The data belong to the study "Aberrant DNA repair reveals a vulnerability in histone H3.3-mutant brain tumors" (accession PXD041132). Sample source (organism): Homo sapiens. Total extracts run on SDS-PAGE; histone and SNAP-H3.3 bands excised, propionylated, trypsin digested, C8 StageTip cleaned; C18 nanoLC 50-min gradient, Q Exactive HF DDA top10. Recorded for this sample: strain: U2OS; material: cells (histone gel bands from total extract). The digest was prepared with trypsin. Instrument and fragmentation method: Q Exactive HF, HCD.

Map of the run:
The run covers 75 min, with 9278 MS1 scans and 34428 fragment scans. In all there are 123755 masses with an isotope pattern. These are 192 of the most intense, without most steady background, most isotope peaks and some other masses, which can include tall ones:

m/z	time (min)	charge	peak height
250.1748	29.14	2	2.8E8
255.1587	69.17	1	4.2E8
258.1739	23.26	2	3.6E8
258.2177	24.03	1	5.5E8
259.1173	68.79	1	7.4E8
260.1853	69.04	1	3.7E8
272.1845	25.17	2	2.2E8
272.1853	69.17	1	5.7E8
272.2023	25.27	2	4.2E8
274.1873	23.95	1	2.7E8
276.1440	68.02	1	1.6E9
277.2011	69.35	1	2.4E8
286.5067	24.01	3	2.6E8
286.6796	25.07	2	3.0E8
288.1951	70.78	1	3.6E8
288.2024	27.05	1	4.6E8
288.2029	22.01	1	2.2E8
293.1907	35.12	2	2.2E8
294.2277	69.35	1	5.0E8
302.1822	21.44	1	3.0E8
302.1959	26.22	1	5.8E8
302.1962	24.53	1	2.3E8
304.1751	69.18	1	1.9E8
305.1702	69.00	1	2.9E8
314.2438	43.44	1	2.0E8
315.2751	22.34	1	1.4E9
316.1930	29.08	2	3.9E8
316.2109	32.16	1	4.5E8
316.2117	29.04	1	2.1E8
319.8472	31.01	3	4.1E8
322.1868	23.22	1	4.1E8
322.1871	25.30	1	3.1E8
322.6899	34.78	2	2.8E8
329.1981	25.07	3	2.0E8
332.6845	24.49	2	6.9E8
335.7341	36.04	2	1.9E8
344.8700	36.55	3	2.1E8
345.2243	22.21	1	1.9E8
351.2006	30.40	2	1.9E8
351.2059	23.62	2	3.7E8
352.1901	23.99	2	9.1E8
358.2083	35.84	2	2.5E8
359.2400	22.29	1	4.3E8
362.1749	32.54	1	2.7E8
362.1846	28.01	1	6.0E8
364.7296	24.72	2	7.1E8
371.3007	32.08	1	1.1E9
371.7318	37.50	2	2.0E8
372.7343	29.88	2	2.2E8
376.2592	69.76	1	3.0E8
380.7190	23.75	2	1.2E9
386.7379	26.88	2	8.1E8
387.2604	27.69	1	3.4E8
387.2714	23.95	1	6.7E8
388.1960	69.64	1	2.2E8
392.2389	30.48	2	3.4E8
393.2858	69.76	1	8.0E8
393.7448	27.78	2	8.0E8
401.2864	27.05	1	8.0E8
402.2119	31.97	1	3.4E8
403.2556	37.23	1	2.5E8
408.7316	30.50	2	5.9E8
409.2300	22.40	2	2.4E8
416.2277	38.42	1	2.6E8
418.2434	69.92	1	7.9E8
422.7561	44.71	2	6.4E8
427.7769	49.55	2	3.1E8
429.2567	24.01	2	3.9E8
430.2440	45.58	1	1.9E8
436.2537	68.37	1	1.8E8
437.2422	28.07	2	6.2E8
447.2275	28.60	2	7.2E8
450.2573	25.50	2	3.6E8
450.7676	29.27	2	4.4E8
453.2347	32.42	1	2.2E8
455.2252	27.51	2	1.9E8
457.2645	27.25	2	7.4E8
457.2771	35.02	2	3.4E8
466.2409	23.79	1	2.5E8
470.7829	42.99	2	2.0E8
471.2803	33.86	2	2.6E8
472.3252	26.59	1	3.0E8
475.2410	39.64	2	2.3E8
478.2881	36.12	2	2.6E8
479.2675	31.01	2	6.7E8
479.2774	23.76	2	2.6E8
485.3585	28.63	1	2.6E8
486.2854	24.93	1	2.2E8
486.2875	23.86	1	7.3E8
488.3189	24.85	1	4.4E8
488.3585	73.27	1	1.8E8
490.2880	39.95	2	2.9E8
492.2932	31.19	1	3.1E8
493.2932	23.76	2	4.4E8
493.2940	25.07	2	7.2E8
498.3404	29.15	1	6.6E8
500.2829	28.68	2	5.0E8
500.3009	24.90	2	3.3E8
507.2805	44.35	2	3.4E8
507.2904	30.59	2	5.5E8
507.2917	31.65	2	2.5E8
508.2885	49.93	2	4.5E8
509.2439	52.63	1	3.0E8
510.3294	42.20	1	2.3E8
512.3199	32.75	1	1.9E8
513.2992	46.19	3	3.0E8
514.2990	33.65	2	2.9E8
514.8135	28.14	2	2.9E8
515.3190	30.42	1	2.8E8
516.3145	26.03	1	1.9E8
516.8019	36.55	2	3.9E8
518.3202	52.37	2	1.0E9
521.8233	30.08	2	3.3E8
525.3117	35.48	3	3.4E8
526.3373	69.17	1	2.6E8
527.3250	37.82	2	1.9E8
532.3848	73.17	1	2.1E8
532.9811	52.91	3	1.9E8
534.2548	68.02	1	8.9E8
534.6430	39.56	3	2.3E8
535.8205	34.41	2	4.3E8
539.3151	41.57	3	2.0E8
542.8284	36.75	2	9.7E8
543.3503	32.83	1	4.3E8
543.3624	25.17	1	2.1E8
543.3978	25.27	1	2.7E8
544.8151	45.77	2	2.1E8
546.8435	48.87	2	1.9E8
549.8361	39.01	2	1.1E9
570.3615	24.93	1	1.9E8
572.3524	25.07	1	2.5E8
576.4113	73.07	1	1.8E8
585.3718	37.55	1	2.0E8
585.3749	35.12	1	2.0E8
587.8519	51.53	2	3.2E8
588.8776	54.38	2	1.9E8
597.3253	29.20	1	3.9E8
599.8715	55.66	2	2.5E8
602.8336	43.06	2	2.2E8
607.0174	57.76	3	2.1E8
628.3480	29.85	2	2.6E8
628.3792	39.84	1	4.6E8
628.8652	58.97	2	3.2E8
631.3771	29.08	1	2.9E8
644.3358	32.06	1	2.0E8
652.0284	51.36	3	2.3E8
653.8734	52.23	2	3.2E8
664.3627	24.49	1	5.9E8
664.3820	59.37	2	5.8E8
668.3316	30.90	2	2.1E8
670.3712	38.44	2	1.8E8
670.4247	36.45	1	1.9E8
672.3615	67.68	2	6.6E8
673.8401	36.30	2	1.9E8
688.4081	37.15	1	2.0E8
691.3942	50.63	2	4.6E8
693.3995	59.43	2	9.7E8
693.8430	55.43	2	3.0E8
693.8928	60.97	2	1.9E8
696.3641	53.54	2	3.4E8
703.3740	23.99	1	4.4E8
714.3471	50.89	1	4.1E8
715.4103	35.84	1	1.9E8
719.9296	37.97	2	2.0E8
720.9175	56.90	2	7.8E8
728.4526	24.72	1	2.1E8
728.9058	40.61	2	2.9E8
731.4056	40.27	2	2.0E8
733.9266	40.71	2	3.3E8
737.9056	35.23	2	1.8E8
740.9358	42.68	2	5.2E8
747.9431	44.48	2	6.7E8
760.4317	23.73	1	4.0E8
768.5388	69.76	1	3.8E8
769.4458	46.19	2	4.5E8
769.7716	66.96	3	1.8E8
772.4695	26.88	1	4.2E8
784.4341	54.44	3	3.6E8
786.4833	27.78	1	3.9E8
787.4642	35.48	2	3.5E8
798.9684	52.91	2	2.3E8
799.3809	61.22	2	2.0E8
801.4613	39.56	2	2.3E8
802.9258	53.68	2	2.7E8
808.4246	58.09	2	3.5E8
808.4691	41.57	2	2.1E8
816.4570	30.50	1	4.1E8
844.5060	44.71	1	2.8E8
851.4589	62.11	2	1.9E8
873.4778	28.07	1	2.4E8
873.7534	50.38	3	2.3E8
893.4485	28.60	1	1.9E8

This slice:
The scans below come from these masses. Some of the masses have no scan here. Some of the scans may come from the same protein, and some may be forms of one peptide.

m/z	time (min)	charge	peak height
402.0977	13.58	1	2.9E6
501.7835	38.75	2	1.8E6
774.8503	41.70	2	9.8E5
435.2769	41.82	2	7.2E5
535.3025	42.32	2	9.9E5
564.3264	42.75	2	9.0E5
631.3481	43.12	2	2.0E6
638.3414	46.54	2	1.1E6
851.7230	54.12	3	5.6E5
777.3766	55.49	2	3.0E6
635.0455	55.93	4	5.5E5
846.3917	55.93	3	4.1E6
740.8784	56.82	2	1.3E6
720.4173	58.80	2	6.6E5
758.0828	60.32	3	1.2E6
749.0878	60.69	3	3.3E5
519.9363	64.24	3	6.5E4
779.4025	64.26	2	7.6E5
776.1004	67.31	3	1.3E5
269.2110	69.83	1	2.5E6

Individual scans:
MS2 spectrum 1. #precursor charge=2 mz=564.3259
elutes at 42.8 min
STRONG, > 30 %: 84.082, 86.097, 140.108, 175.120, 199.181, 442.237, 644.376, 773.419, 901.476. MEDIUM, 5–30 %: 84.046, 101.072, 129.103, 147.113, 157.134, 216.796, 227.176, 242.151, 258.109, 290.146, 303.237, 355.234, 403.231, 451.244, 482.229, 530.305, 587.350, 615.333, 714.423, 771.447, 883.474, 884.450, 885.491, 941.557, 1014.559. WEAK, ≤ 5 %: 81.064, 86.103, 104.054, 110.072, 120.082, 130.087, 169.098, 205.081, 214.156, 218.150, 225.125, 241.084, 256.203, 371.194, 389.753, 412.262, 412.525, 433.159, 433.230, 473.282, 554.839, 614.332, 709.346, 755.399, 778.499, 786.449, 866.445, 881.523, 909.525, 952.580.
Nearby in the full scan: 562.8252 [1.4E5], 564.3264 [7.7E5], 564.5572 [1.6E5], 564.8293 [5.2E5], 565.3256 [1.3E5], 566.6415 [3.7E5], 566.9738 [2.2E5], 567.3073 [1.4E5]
Peak identities: 86.097 -> L/I immonium | 901.476 -> y7 | 199.181 -> a2 | 773.419 -> y6 | 442.237 -> y7-H2O²⁺ | 644.376 -> y5 | 175.120 -> y1 | 884.450 -> y7-NH3 | 101.072 -> Q immonium | 242.151 -> internal IQ | 403.231 -> y3 | 227.176 -> b2 | 355.234 -> b3 | 290.146 -> y2 | 883.474 -> y7-H2O | 84.046 -> E-H2O immonium | 1014.559 -> y8 | 258.109 -> internal QE | 587.350 -> y4 | 451.244 -> y7²⁺ | 371.194 -> internal IQE | 214.156 -> internal IQ-CO | 755.399 -> y6-H2O
Top hit: LIQEGK[Propionyl]LDR - fairly confident, 90%

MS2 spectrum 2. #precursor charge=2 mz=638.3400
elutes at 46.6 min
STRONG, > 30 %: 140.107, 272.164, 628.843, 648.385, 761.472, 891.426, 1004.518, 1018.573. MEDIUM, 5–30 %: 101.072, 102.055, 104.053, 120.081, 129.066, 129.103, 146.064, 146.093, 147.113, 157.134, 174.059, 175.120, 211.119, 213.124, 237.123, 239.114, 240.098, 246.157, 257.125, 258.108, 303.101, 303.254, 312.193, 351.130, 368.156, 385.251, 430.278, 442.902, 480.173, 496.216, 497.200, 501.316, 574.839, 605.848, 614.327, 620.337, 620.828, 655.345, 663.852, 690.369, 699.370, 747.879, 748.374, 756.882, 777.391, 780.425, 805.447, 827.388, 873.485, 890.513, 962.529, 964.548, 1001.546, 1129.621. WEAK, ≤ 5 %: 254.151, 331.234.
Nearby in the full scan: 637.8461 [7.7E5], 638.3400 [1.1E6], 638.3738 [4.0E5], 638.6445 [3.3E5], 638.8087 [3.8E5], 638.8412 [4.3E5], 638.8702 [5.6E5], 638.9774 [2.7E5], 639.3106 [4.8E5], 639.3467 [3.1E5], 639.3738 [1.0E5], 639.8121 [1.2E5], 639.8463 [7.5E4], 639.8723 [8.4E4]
Peak identities: 272.164 -> b2 | 891.426 -> b8 | 1004.518 -> b9 | 175.120 -> y1 | 385.251 -> b3 | 614.327 -> y6 | 777.391 -> y7 | 254.151 -> b2-H2O
Top hit: SK[Propionyl]INYGGDIPR - fairly confident, 90%

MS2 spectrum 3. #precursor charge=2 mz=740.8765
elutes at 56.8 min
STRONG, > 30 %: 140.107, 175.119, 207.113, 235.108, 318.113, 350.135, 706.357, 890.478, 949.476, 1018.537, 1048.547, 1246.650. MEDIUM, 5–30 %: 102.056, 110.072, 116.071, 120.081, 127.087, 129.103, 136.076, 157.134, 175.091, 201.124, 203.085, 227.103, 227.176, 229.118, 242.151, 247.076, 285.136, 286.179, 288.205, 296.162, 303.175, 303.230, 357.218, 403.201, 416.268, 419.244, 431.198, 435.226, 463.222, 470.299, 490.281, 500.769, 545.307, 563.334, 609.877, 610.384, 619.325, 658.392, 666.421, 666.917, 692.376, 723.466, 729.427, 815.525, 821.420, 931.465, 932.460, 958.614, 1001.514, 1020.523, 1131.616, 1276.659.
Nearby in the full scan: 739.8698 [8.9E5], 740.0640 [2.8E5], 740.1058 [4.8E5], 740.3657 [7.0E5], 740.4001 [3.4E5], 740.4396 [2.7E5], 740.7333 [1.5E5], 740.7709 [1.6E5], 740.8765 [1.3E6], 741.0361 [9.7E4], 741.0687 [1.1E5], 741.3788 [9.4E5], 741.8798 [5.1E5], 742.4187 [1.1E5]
Peak identities: 350.135 -> b3 | 890.478 -> y7 | 706.357 -> y6 | 207.113 -> a2 | 1018.537 -> y8 | 175.119 -> y1 | 1246.650 -> y10 | 235.108 -> b2 | 490.281 -> y4 | 201.124 -> internal DL-CO | 175.091 -> internal AM-CO | 229.118 -> internal DL | 1131.616 -> y9 | 619.325 -> y5 | 203.085 -> internal AM | 1001.514 -> y8-NH3 | 419.244 -> y3 | 288.205 -> y2 | 500.769 -> y8-H2O²⁺ | 120.081 -> F immonium | 242.151 -> internal LQ | 463.222 -> b4 | 102.056 -> E immonium | 435.226 -> a4
Top hit: SFDLQK[Propionyl]SEAMLR - fairly confident, 90%

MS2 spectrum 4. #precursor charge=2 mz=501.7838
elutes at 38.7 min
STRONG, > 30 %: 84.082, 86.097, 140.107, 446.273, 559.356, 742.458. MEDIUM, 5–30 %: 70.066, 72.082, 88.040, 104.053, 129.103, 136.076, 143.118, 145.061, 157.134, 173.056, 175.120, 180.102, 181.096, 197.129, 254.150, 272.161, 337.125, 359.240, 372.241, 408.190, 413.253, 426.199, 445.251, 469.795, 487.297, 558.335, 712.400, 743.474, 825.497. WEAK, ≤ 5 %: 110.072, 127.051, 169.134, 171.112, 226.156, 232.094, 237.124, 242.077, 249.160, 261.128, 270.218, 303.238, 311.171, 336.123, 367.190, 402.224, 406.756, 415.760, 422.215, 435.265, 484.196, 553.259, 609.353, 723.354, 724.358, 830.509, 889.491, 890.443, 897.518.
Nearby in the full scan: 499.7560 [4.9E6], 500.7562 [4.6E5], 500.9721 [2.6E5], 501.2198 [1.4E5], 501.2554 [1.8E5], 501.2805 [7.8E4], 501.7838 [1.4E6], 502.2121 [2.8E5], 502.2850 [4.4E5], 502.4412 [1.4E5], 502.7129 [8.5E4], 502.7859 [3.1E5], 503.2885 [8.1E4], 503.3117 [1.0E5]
Peak identities: 559.356 -> y4 | 446.273 -> y3 | 86.097 -> L/I immonium | 175.120 -> y1 | 743.474 -> y5 | 359.240 -> y2 | 254.150 -> internal SK[Propionyl]-H2O | 173.056 -> b2 | 426.199 -> b4-H2O | 372.241 -> y5²⁺ | 272.161 -> internal SK[Propionyl] | 88.040 -> a1 | 145.061 -> a2 | 830.509 -> y6 | 435.265 -> y7-H2O²⁺ | 406.756 -> y6-H2O²⁺ | 232.094 -> a3 | 415.760 -> y6²⁺ | 242.077 -> b3-H2O
Top hit: DGSK[Propionyl]LSK[Propionyl]R - fairly confident, 90%

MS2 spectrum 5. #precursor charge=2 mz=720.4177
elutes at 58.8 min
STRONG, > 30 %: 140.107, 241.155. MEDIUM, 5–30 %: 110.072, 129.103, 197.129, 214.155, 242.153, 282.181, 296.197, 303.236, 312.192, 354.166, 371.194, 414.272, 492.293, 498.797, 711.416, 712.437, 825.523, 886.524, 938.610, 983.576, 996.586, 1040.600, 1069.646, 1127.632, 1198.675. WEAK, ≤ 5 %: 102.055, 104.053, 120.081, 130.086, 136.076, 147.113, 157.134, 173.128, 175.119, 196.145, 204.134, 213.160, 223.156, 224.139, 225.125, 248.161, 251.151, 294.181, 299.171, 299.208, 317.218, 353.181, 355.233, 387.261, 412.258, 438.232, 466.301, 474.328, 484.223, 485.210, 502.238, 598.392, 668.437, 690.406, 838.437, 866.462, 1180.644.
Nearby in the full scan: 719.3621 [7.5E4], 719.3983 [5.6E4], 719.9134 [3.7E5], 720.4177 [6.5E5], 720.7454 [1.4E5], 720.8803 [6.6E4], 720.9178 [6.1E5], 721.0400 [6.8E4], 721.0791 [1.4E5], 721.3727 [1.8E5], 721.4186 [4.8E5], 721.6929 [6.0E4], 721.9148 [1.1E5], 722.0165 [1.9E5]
Peak identities: 414.272 -> y4 | 825.523 -> y7 | 354.166 -> b3-NH3 | 214.155 -> a2 | 242.153 -> b2 | 712.437 -> y6 | 711.416 -> precursor-H2O²⁺ | 938.610 -> y8 | 1069.646 -> y9 | 129.103 -> y1-H2O | 371.194 -> b3 | 147.113 -> y1 | 224.139 -> b2-H2O | 225.125 -> b2-NH3 | 299.208 -> y3-H2O | 317.218 -> y3 | 353.181 -> b3-H2O | 485.210 -> b4-NH3 | 598.392 -> y5 | 130.086 -> y1-NH3 | 104.053 -> M immonium | 102.055 -> E immonium | 412.258 -> internal LNK[Propionyl] | 1180.644 -> b10 | 502.238 -> b4 | 484.223 -> b4-H2O
Top hit: QLEMILNK[Propionyl]PGLK - fairly confident, 90%

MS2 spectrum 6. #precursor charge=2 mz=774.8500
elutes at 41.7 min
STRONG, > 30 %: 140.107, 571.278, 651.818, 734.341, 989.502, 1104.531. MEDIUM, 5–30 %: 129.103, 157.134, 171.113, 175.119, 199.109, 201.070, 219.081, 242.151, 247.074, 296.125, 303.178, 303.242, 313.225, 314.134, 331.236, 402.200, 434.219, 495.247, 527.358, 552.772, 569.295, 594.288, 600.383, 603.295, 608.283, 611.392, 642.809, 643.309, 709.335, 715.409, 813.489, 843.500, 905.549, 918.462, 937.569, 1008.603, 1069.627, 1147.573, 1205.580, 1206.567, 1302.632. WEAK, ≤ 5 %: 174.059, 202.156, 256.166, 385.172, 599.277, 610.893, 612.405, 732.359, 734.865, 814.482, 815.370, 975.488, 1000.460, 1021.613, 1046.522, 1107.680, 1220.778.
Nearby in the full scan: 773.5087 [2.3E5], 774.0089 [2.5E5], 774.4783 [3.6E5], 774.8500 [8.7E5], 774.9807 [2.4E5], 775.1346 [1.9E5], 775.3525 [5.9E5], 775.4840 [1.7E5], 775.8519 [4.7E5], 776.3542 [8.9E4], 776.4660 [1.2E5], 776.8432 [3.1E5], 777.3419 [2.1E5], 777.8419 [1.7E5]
Peak identities: 651.818 -> y10²⁺ | 734.341 -> y5 | 571.278 -> y4 | 1104.531 -> y8 | 989.502 -> y7 | 918.462 -> y6 | 175.119 -> y1 | 434.219 -> y3 | 1205.580 -> y9 | 1302.632 -> y10 | 314.134 -> internal DPT | 603.295 -> y9²⁺ | 643.309 -> y10-NH3²⁺ | 495.247 -> y7²⁺ | 303.178 -> y2 | 247.074 -> b2 | 171.113 -> internal PT-CO | 642.809 -> y10-H2O²⁺ | 552.772 -> y8²⁺ | 199.109 -> internal PT | 296.125 -> internal DPT-H2O | 709.335 -> y11²⁺ | 569.295 -> internal PTDAK[Propionyl] | 219.081 -> a2 | 594.288 -> y9-H2O²⁺ | 732.359 -> internal PTDAK[Propionyl]Y | 256.166 -> internal AK[Propionyl] | 385.172 -> internal PTDA | 815.370 -> b7
Top hit: MDPTDAK[Propionyl]YHMQR - fairly confident, 90%

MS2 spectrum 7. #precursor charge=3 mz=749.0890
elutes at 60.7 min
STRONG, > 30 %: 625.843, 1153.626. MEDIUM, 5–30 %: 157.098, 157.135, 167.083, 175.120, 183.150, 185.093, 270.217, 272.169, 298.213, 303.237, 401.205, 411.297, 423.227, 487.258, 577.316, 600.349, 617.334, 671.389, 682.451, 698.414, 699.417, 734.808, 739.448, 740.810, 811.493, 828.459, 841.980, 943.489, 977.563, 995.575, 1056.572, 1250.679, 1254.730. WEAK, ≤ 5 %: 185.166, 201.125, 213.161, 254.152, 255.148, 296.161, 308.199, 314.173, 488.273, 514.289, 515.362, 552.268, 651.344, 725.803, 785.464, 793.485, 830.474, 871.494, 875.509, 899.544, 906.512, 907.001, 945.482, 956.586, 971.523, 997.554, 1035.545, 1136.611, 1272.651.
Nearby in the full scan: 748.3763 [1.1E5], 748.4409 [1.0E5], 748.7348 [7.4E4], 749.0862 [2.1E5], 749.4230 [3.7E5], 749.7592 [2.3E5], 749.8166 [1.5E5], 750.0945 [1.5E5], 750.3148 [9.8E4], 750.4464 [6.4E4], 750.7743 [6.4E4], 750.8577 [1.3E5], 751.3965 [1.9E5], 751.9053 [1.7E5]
Peak identities: 625.843 -> y11²⁺ | 1153.626 -> y10 | 943.489 -> y8 | 1250.679 -> y11 | 811.493 -> b6 | 600.349 -> y5 | 828.459 -> y7 | 577.316 -> y10²⁺ | 1056.572 -> y9 | 175.120 -> y1 | 298.213 -> b2 | 270.217 -> a2 | 411.297 -> b3 | 699.417 -> y6 | 487.258 -> y4 | 995.575 -> b8 | 423.227 -> internal PPID | 272.169 -> y2 | 401.205 -> internal SK[Propionyl]E | 977.563 -> b8-H2O | 157.098 -> internal PS-CO | 682.451 -> b5 | 157.135 -> a1 | 617.334 -> y11-NH3²⁺ | 167.083 -> internal PS-H2O | 185.093 -> internal PS | 185.166 -> internal VI-CO | 514.289 -> internal LSK[Propionyl]E | 201.125 -> internal LS | 308.199 -> internal PPI | 552.268 -> internal PPIDE | 871.494 -> b15-NH3²⁺ | 793.485 -> b6-H2O | 296.161 -> internal K[Propionyl]E-H2O | 314.173 -> internal K[Propionyl]E | 213.161 -> internal VI | 255.148 -> y2-NH3
Top hit: K[Propionyl]LLSK[Propionyl]EPSPPIDEVINTPR - tentative, 60%; alternatively [Propionyl]-KLLSK[Propionyl]EPSPPIDEVINTPR - doubtful, 30%

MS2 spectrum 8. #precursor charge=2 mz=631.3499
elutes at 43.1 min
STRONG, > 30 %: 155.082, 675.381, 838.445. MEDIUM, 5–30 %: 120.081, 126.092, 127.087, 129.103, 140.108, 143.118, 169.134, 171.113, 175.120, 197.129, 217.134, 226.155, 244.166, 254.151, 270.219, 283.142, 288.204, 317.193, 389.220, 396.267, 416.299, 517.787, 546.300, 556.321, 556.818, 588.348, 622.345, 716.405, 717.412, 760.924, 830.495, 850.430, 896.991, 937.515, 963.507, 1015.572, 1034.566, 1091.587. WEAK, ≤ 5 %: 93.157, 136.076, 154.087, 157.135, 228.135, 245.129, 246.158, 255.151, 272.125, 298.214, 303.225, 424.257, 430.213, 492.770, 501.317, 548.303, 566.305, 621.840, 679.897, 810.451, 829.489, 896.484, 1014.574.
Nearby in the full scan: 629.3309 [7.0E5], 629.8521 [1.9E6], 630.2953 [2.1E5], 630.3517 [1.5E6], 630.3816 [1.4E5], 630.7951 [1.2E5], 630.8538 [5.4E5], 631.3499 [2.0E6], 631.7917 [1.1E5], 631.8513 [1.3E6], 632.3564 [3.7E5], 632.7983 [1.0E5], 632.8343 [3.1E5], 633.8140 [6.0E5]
Peak identities: 838.445 -> y7 | 675.381 -> y6 | 155.082 -> internal GP | 143.118 -> a2 | 937.515 -> y8 | 1091.587 -> y10 | 169.134 -> internal PV-CO | 254.151 -> internal GPV | 588.348 -> y5 | 127.087 -> internal GP-CO | 622.345 -> precursor-H2O²⁺ | 517.787 -> y9²⁺ | 175.120 -> y1 | 1034.566 -> y9 | 197.129 -> internal PV | 171.113 -> b2 | 546.300 -> y10²⁺ | 317.193 -> y3 | 228.135 -> b3 | 501.317 -> y4 | 136.076 -> Y immonium | 246.158 -> y2 | 424.257 -> b5
Top hit: GIGPVYSSK[Propionyl]AAR - fairly confident, 90%

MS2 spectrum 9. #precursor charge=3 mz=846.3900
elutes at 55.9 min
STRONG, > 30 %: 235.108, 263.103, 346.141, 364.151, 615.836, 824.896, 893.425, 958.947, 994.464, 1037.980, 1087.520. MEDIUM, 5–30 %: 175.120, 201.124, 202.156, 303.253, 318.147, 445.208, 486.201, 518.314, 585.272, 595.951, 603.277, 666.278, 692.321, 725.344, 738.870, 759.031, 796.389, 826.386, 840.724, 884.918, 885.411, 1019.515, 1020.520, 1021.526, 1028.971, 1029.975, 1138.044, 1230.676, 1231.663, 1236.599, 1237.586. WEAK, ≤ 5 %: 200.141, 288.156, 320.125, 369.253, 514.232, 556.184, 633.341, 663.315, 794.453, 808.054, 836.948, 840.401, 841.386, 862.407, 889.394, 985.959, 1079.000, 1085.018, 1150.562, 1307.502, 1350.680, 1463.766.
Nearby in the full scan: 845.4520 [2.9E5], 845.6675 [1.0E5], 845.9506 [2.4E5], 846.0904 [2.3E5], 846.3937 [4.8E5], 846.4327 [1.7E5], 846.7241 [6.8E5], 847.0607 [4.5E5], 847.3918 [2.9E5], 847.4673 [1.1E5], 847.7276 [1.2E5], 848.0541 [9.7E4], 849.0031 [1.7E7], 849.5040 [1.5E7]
Peak identities: 1037.980 -> y17²⁺ | 893.425 -> y14²⁺ | 824.896 -> y13²⁺ | 235.108 -> a2 | 958.947 -> y15²⁺ | 346.141 -> b3-H2O | 364.151 -> b3 | 994.464 -> y16²⁺ | 615.836 -> y9²⁺ | 263.103 -> b2 | 1087.520 -> y18²⁺ | 738.870 -> y11²⁺ | 175.120 -> y1 | 1138.044 -> y19²⁺ | 759.031 -> y19³⁺ | 518.314 -> y4 | 445.208 -> b4-H2O | 725.344 -> y18³⁺ | 1230.676 -> y9 | 1028.971 -> y17-H2O²⁺ | 603.277 -> b6-H2O | 884.918 -> y14-NH3²⁺ | 840.724 -> precursor-NH3³⁺ | 796.389 -> y12²⁺ | 201.124 -> internal TV | 1307.502 -> b12 | 808.054 -> y20³⁺ | 1079.000 -> y18-NH3²⁺ | 633.341 -> y5 | 985.959 -> y16-NH3²⁺ | 288.156 -> internal TVS | 889.394 -> b8
Top hit: DFTVSAMHGDMDQK[Propionyl]ERDVIMR - fairly confident, 90%

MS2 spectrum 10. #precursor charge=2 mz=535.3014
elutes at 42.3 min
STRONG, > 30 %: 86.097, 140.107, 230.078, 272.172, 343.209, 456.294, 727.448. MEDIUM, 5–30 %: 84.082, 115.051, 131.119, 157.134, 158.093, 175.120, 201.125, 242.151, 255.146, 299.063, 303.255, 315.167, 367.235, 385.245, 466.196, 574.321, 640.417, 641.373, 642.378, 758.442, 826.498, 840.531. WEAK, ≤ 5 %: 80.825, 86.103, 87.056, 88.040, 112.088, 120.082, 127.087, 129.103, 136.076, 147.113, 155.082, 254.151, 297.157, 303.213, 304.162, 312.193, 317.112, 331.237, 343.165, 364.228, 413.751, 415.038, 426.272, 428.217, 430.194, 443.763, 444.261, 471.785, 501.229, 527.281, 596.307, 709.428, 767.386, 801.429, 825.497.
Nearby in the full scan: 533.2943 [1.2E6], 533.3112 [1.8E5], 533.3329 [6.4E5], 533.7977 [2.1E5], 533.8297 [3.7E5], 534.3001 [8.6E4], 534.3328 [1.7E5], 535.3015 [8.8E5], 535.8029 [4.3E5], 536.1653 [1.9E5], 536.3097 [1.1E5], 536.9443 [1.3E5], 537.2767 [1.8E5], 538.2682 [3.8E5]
Peak identities: 727.448 -> y6 | 86.097 -> L/I immonium | 456.294 -> y4 | 272.172 -> y2 | 343.209 -> y3 | 230.078 -> b3 | 175.120 -> y1 | 640.417 -> y5 | 315.167 -> a4 | 201.125 -> internal IS | 115.051 -> b2 | 255.146 -> y2-NH3 | 158.093 -> y1-NH3 | 840.531 -> y7 | 367.235 -> internal ISK[Propionyl]-H2O | 385.245 -> internal ISK[Propionyl] | 364.228 -> y6²⁺ | 112.088 -> R-NH3 immonium | 343.165 -> b4 | 596.307 -> b6-H2O | 87.056 -> a2 | 88.040 -> D immonium | 430.194 -> b5
Top hit: GGDISK[Propionyl]IAPR - fairly confident, 90%

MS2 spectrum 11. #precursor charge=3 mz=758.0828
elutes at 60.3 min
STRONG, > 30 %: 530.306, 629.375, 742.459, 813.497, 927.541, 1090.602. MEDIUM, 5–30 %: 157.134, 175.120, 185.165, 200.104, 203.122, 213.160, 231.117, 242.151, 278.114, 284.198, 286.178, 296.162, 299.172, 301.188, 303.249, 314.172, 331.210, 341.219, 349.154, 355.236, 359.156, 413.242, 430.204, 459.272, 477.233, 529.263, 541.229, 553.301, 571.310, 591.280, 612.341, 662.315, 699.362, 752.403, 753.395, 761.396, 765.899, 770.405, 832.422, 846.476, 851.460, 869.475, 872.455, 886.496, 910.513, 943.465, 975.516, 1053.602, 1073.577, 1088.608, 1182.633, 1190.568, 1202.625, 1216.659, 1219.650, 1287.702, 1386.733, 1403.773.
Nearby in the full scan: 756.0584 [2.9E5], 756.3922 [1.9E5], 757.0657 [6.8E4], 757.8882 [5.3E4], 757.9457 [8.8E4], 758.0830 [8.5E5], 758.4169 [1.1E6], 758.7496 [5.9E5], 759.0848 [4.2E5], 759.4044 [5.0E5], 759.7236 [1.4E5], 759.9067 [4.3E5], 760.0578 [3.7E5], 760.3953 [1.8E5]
Peak identities: 629.375 -> y6 | 530.306 -> y5 | 742.459 -> y7 | 927.541 -> y9 | 813.497 -> y8 | 1090.602 -> y10 | 1219.650 -> y11 | 185.165 -> a2 | 869.475 -> b8 | 314.172 -> internal K[Propionyl]E | 770.405 -> b7 | 175.120 -> y1 | 459.272 -> y4 | 331.210 -> y3 | 213.160 -> b2 | 341.219 -> b3 | 1403.773 -> y12 | 1202.625 -> y11-NH3 | 242.151 -> internal LQ | 278.114 -> internal YN | 1053.602 -> b9 | 752.403 -> precursor-NH3³⁺ | 359.156 -> internal QTE | 299.172 -> internal QAV | 477.233 -> internal K[Propionyl]EY | 1182.633 -> b10 | 284.198 -> internal VK[Propionyl] | 591.280 -> internal K[Propionyl]EYN | 571.310 -> b5 | 1073.577 -> y10-NH3 | 296.162 -> internal K[Propionyl]E-H2O | 1386.733 -> y12-NH3 | 200.104 -> internal QA | 286.178 -> internal K[Propionyl]E-CO | 413.242 -> internal VK[Propionyl]E | 765.899 -> b13²⁺ | 349.154 -> internal YNA | 910.513 -> y9-NH3 | 355.236 -> internal AVK[Propionyl] | 553.301 -> b5-H2O
Top hit: VLQTEQAVK[Propionyl]EYNALVAQGVR - fairly confident, 90%

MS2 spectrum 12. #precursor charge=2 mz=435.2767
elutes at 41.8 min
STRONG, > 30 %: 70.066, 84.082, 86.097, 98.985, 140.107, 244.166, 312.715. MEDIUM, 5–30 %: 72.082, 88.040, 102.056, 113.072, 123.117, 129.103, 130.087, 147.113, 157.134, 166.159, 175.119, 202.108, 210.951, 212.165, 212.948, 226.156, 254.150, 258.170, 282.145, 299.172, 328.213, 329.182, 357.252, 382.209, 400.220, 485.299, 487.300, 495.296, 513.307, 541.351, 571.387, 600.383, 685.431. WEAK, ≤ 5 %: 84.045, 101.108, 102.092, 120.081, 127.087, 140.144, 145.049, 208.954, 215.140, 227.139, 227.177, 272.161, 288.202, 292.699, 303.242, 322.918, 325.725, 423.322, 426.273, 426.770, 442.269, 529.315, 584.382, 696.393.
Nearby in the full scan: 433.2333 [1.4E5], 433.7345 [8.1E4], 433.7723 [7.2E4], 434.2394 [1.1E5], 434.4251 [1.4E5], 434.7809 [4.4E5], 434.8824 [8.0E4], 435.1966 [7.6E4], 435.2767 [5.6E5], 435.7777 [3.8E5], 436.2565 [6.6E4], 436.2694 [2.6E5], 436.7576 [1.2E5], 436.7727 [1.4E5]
Peak identities: 244.166 -> y2 | 84.082 -> K-NH3 immonium | 70.066 -> P immonium | 86.097 -> L/I immonium | 129.103 -> y1-H2O | 157.134 -> a1 | 147.113 -> y1 | 226.156 -> y2-H2O | 299.172 -> b2 | 400.220 -> b3 | 357.252 -> y3 | 571.387 -> y5 | 685.431 -> y6 | 495.296 -> b4-H2O | 382.209 -> b3-H2O | 329.182 -> internal NTI | 282.145 -> b2-NH3 | 130.087 -> y1-NH3 | 513.307 -> b4 | 101.108 -> K immonium | 426.770 -> precursor-NH3²⁺ | 426.273 -> precursor-H2O²⁺ | 442.269 -> internal NTIL | 227.139 -> y2-NH3
Top hit: K[Propionyl]NTILPK - fairly confident, 90%

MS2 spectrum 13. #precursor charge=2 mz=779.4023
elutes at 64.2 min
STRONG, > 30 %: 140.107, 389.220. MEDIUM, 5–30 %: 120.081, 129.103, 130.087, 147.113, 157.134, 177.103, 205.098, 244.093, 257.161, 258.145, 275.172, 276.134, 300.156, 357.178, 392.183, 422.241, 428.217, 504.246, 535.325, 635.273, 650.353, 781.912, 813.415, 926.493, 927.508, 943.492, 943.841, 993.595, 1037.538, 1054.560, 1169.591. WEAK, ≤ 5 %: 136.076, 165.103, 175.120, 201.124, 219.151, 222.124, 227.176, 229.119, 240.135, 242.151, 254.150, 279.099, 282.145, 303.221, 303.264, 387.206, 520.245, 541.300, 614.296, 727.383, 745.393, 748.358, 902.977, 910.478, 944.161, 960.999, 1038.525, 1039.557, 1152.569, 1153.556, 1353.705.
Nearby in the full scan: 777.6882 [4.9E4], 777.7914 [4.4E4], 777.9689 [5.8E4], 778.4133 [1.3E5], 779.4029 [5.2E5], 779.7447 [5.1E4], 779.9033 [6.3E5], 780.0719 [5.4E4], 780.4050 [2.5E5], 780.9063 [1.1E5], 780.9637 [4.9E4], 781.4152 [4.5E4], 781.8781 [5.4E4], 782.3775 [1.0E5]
Peak identities: 389.220 -> b3 | 120.081 -> F immonium | 813.415 -> y6 | 422.241 -> y3 | 1169.591 -> y9 | 300.156 -> internal K[Propionyl]D | 177.103 -> a2 | 535.325 -> y4 | 650.353 -> y5 | 926.493 -> y7 | 275.172 -> y2 | 428.217 -> internal K[Propionyl]DQ | 258.145 -> y2-NH3 | 1037.538 -> y8-NH3 | 1054.560 -> y8 | 276.134 -> internal FQ | 147.113 -> y1 | 257.161 -> y2-H2O | 392.183 -> internal IYD | 244.093 -> internal DQ | 129.103 -> y1-H2O | 357.178 -> internal DQI | 130.087 -> y1-NH3 | 205.098 -> b2 | 504.246 -> b4 | 1353.705 -> y10 | 520.245 -> internal DQIY | 136.076 -> Y immonium | 1152.569 -> y9-NH3 | 242.151 -> internal QI | 745.393 -> b6 | 541.300 -> internal K[Propionyl]DQI | 279.099 -> internal YD | 229.119 -> internal DI | 727.383 -> b6-H2O | 614.296 -> b5-H2O | 201.124 -> internal DI-CO
Top hit: GFK[Propionyl]DQIYDIFQK - fairly confident, 90%

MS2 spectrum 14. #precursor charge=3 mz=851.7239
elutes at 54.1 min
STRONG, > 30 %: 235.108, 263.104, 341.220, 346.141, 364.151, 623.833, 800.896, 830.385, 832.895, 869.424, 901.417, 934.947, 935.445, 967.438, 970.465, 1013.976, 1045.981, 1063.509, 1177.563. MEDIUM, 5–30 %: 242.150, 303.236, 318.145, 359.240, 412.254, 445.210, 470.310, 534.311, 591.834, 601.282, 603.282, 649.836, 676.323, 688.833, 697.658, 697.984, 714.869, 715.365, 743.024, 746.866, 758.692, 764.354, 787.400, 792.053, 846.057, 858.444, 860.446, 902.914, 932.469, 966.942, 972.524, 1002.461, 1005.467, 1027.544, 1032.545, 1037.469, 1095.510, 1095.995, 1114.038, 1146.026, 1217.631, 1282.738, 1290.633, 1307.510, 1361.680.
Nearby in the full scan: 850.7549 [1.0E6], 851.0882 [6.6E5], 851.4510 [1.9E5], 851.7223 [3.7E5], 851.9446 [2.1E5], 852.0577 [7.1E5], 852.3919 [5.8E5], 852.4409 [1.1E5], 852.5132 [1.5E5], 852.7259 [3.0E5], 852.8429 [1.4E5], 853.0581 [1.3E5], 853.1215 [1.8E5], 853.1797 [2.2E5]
Relative to scan 9, this peptide measures about 16.00 Da heavier. Recurring here: that scan's b2, b3 and b12. Shifted by that mass, divided by the ion's charge: scan 9's y4 to 534.311, y9²⁺ to 623.833, y11²⁺ to 746.866, y13²⁺ to 832.895, y14²⁺ to 901.417.
Peak identities: 1013.976 -> y17-CH4SO²⁺ | 235.108 -> a2 | 346.141 -> b3-H2O | 1045.981 -> y17²⁺ | 869.424 -> y14-CH4SO²⁺ | 364.151 -> b3 | 800.896 -> y13-CH4SO²⁺ | 901.417 -> y14²⁺ | 263.104 -> b2 | 832.895 -> y13²⁺ | 1063.509 -> y18-CH4SO²⁺ | 970.465 -> y16-CH4SO²⁺ | 935.445 -> y15-CH4SO²⁺ 13C | 967.438 -> y15²⁺ 13C | 623.833 -> y9²⁺ | 934.947 -> y15-CH4SO²⁺ | 830.385 -> precursor-CH4SO³⁺ | 715.365 -> y11-CH4SO²⁺ 13C | 1002.461 -> y16²⁺ | 591.834 -> y9-CH4SO²⁺ | 445.210 -> b4-H2O | 714.869 -> y11-CH4SO²⁺ | 746.866 -> y11²⁺ | 966.942 -> y15²⁺ | 1095.510 -> y18²⁺ | 1114.038 -> y19-CH4SO²⁺ | 1361.680 -> y10 | 1037.469 -> y17-NH3²⁺ | 470.310 -> y4-CH4SO | 846.057 -> precursor-NH3³⁺ | 764.354 -> y19³⁺ | 534.311 -> y4 | 1146.026 -> y19²⁺ | 1307.510 -> b12 | 603.282 -> b6-H2O
Top hit: DFTVSAMHGDMDQK[Propionyl]ERDVIM[Oxidation]R - fairly confident, 85%

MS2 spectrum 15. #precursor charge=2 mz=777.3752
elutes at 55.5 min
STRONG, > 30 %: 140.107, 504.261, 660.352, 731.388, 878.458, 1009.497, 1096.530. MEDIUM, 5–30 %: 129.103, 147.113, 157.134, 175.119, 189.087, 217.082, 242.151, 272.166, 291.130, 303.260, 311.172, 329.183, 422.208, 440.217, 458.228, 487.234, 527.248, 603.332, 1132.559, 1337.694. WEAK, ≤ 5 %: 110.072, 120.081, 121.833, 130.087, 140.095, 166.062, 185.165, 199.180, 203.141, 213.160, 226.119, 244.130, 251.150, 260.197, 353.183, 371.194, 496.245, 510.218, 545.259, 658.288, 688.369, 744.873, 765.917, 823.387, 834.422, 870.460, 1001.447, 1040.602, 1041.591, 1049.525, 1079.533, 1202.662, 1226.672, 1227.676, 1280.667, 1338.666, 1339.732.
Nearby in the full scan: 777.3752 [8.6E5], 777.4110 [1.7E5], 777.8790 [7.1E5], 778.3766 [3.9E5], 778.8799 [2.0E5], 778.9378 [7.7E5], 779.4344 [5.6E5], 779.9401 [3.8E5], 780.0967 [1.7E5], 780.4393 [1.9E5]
Peak identities: 504.261 -> y4 | 1096.530 -> y10 | 878.458 -> y8 | 731.388 -> y7 | 660.352 -> y6 | 1009.497 -> y9 | 242.151 -> internal GK[Propionyl] | 175.119 -> y1 | 487.234 -> y4-NH3 | 217.082 -> b2 | 329.183 -> internal GK[Propionyl]S | 458.228 -> b4 | 440.217 -> b4-H2O | 189.087 -> a2 | 603.332 -> y5 | 311.172 -> internal GK[Propionyl]S-H2O | 527.248 -> b5-H2O | 353.183 -> internal EGK[Propionyl]-H2O | 371.194 -> internal EGK[Propionyl] | 545.259 -> b5 | 658.288 -> b6-H2O | 496.245 -> y9-H2O²⁺ | 120.081 -> F immonium
Top hit: SEGK[Propionyl]SMFAGVPTMR - fairly confident, 90%

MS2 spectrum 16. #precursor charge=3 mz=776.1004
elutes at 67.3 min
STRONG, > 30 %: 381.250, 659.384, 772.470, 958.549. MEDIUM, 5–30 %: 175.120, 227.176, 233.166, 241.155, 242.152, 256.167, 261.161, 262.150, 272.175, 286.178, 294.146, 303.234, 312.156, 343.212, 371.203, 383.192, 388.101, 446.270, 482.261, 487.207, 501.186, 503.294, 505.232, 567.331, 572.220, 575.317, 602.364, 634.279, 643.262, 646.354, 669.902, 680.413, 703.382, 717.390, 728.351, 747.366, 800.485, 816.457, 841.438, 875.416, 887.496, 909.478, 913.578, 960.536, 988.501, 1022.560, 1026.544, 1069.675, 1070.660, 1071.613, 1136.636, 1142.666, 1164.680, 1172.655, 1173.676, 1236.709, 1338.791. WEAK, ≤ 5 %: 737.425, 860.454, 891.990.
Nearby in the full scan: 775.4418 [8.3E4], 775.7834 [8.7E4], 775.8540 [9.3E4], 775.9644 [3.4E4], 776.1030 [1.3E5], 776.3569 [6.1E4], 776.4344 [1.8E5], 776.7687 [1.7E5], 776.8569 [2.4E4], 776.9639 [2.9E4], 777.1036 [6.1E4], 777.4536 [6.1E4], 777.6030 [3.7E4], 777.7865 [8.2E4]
Peak identities: 659.384 -> y6 | 958.549 -> y8 | 772.470 -> y7 | 381.250 -> internal PVK[Propionyl] | 503.294 -> y4 | 875.416 -> b7 | 1338.791 -> y11 | 988.501 -> b8 | 1142.666 -> y9 | 233.166 -> a2 | 602.364 -> y5 | 669.902 -> y11²⁺ | 175.120 -> y1 | 960.536 -> y16-NH3²⁺ | 567.331 -> internal PVK[Propionyl]W | 747.366 -> b6 | 242.152 -> internal LQ | 634.279 -> b5 | 446.270 -> y3 | 261.161 -> b2 | 680.413 -> internal PVK[Propionyl]WI | 505.232 -> b4 | 262.150 -> y2 | 487.207 -> internal IEDE
Top hit: FIEDELQIPVK[Propionyl]WIGVGK[Propionyl]SR - fairly confident, 90%

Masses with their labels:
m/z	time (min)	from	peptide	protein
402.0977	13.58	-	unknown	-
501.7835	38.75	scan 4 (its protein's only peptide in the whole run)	DGSK[Propionyl]LSK[Propionyl]R	EARS2 (rests on one peptide)
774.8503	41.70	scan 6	MDPTDAK[Propionyl]YHMQR	CDC37
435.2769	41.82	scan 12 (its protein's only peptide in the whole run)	K[Propionyl]NTILPK	MRPS14 (rests on one peptide)
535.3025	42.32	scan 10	GGDISK[Propionyl]IAPR	LGALS8
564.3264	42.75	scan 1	LIQEGK[Propionyl]LDR	NDUFB4
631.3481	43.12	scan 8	GIGPVYSSK[Propionyl]AAR	ADSS2
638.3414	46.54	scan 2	SK[Propionyl]INYGGDIPR	SEC14L2
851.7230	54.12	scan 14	DFTVSAMHGDMDQK[Propionyl]ERDVIM[Oxidation]R	EIF4A1
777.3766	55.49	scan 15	SEGK[Propionyl]SMFAGVPTMR	SURF4
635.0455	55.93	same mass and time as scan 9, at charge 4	DFTVSAMHGDMDQK[Propionyl]ERDVIMR	EIF4A1
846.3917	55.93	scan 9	DFTVSAMHGDMDQK[Propionyl]ERDVIMR	EIF4A1
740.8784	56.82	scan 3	SFDLQK[Propionyl]SEAMLR	SEC14L2
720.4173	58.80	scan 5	QLEMILNK[Propionyl]PGLK	AKR1C1 (or a close relative)
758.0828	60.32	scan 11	VLQTEQAVK[Propionyl]EYNALVAQGVR	AAMDC
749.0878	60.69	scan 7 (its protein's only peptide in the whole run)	K[Propionyl]LLSK[Propionyl]EPSPPIDEVINTPR (site uncertain)	KPNA6 (rests on one peptide)
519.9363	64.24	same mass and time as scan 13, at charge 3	GFK[Propionyl]DQIYDIFQK	EIF4A1
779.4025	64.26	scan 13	GFK[Propionyl]DQIYDIFQK	EIF4A1
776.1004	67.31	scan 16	FIEDELQIPVK[Propionyl]WIGVGK[Propionyl]SR	ADSS2
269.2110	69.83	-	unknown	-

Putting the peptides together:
- Scans 2 and 3: 2 peptides of SEC14-like protein 2 (SEC14L2, O76054). These scans cover residues 46-57 and 256-266 of its 403 residues.
- Scans 8 and 16: 2 peptides of Adenylosuccinate synthetase isozyme 2 (ADSS2, P30520). These scans cover residues 165-176 and 431-449 of its 456 residues.
- Scans 9, 13 and 14: 2 peptides of Eukaryotic initiation factor 4A-I (EIF4A1, P60842). These scans cover residues 191-202 and 296-316 of its 406 residues.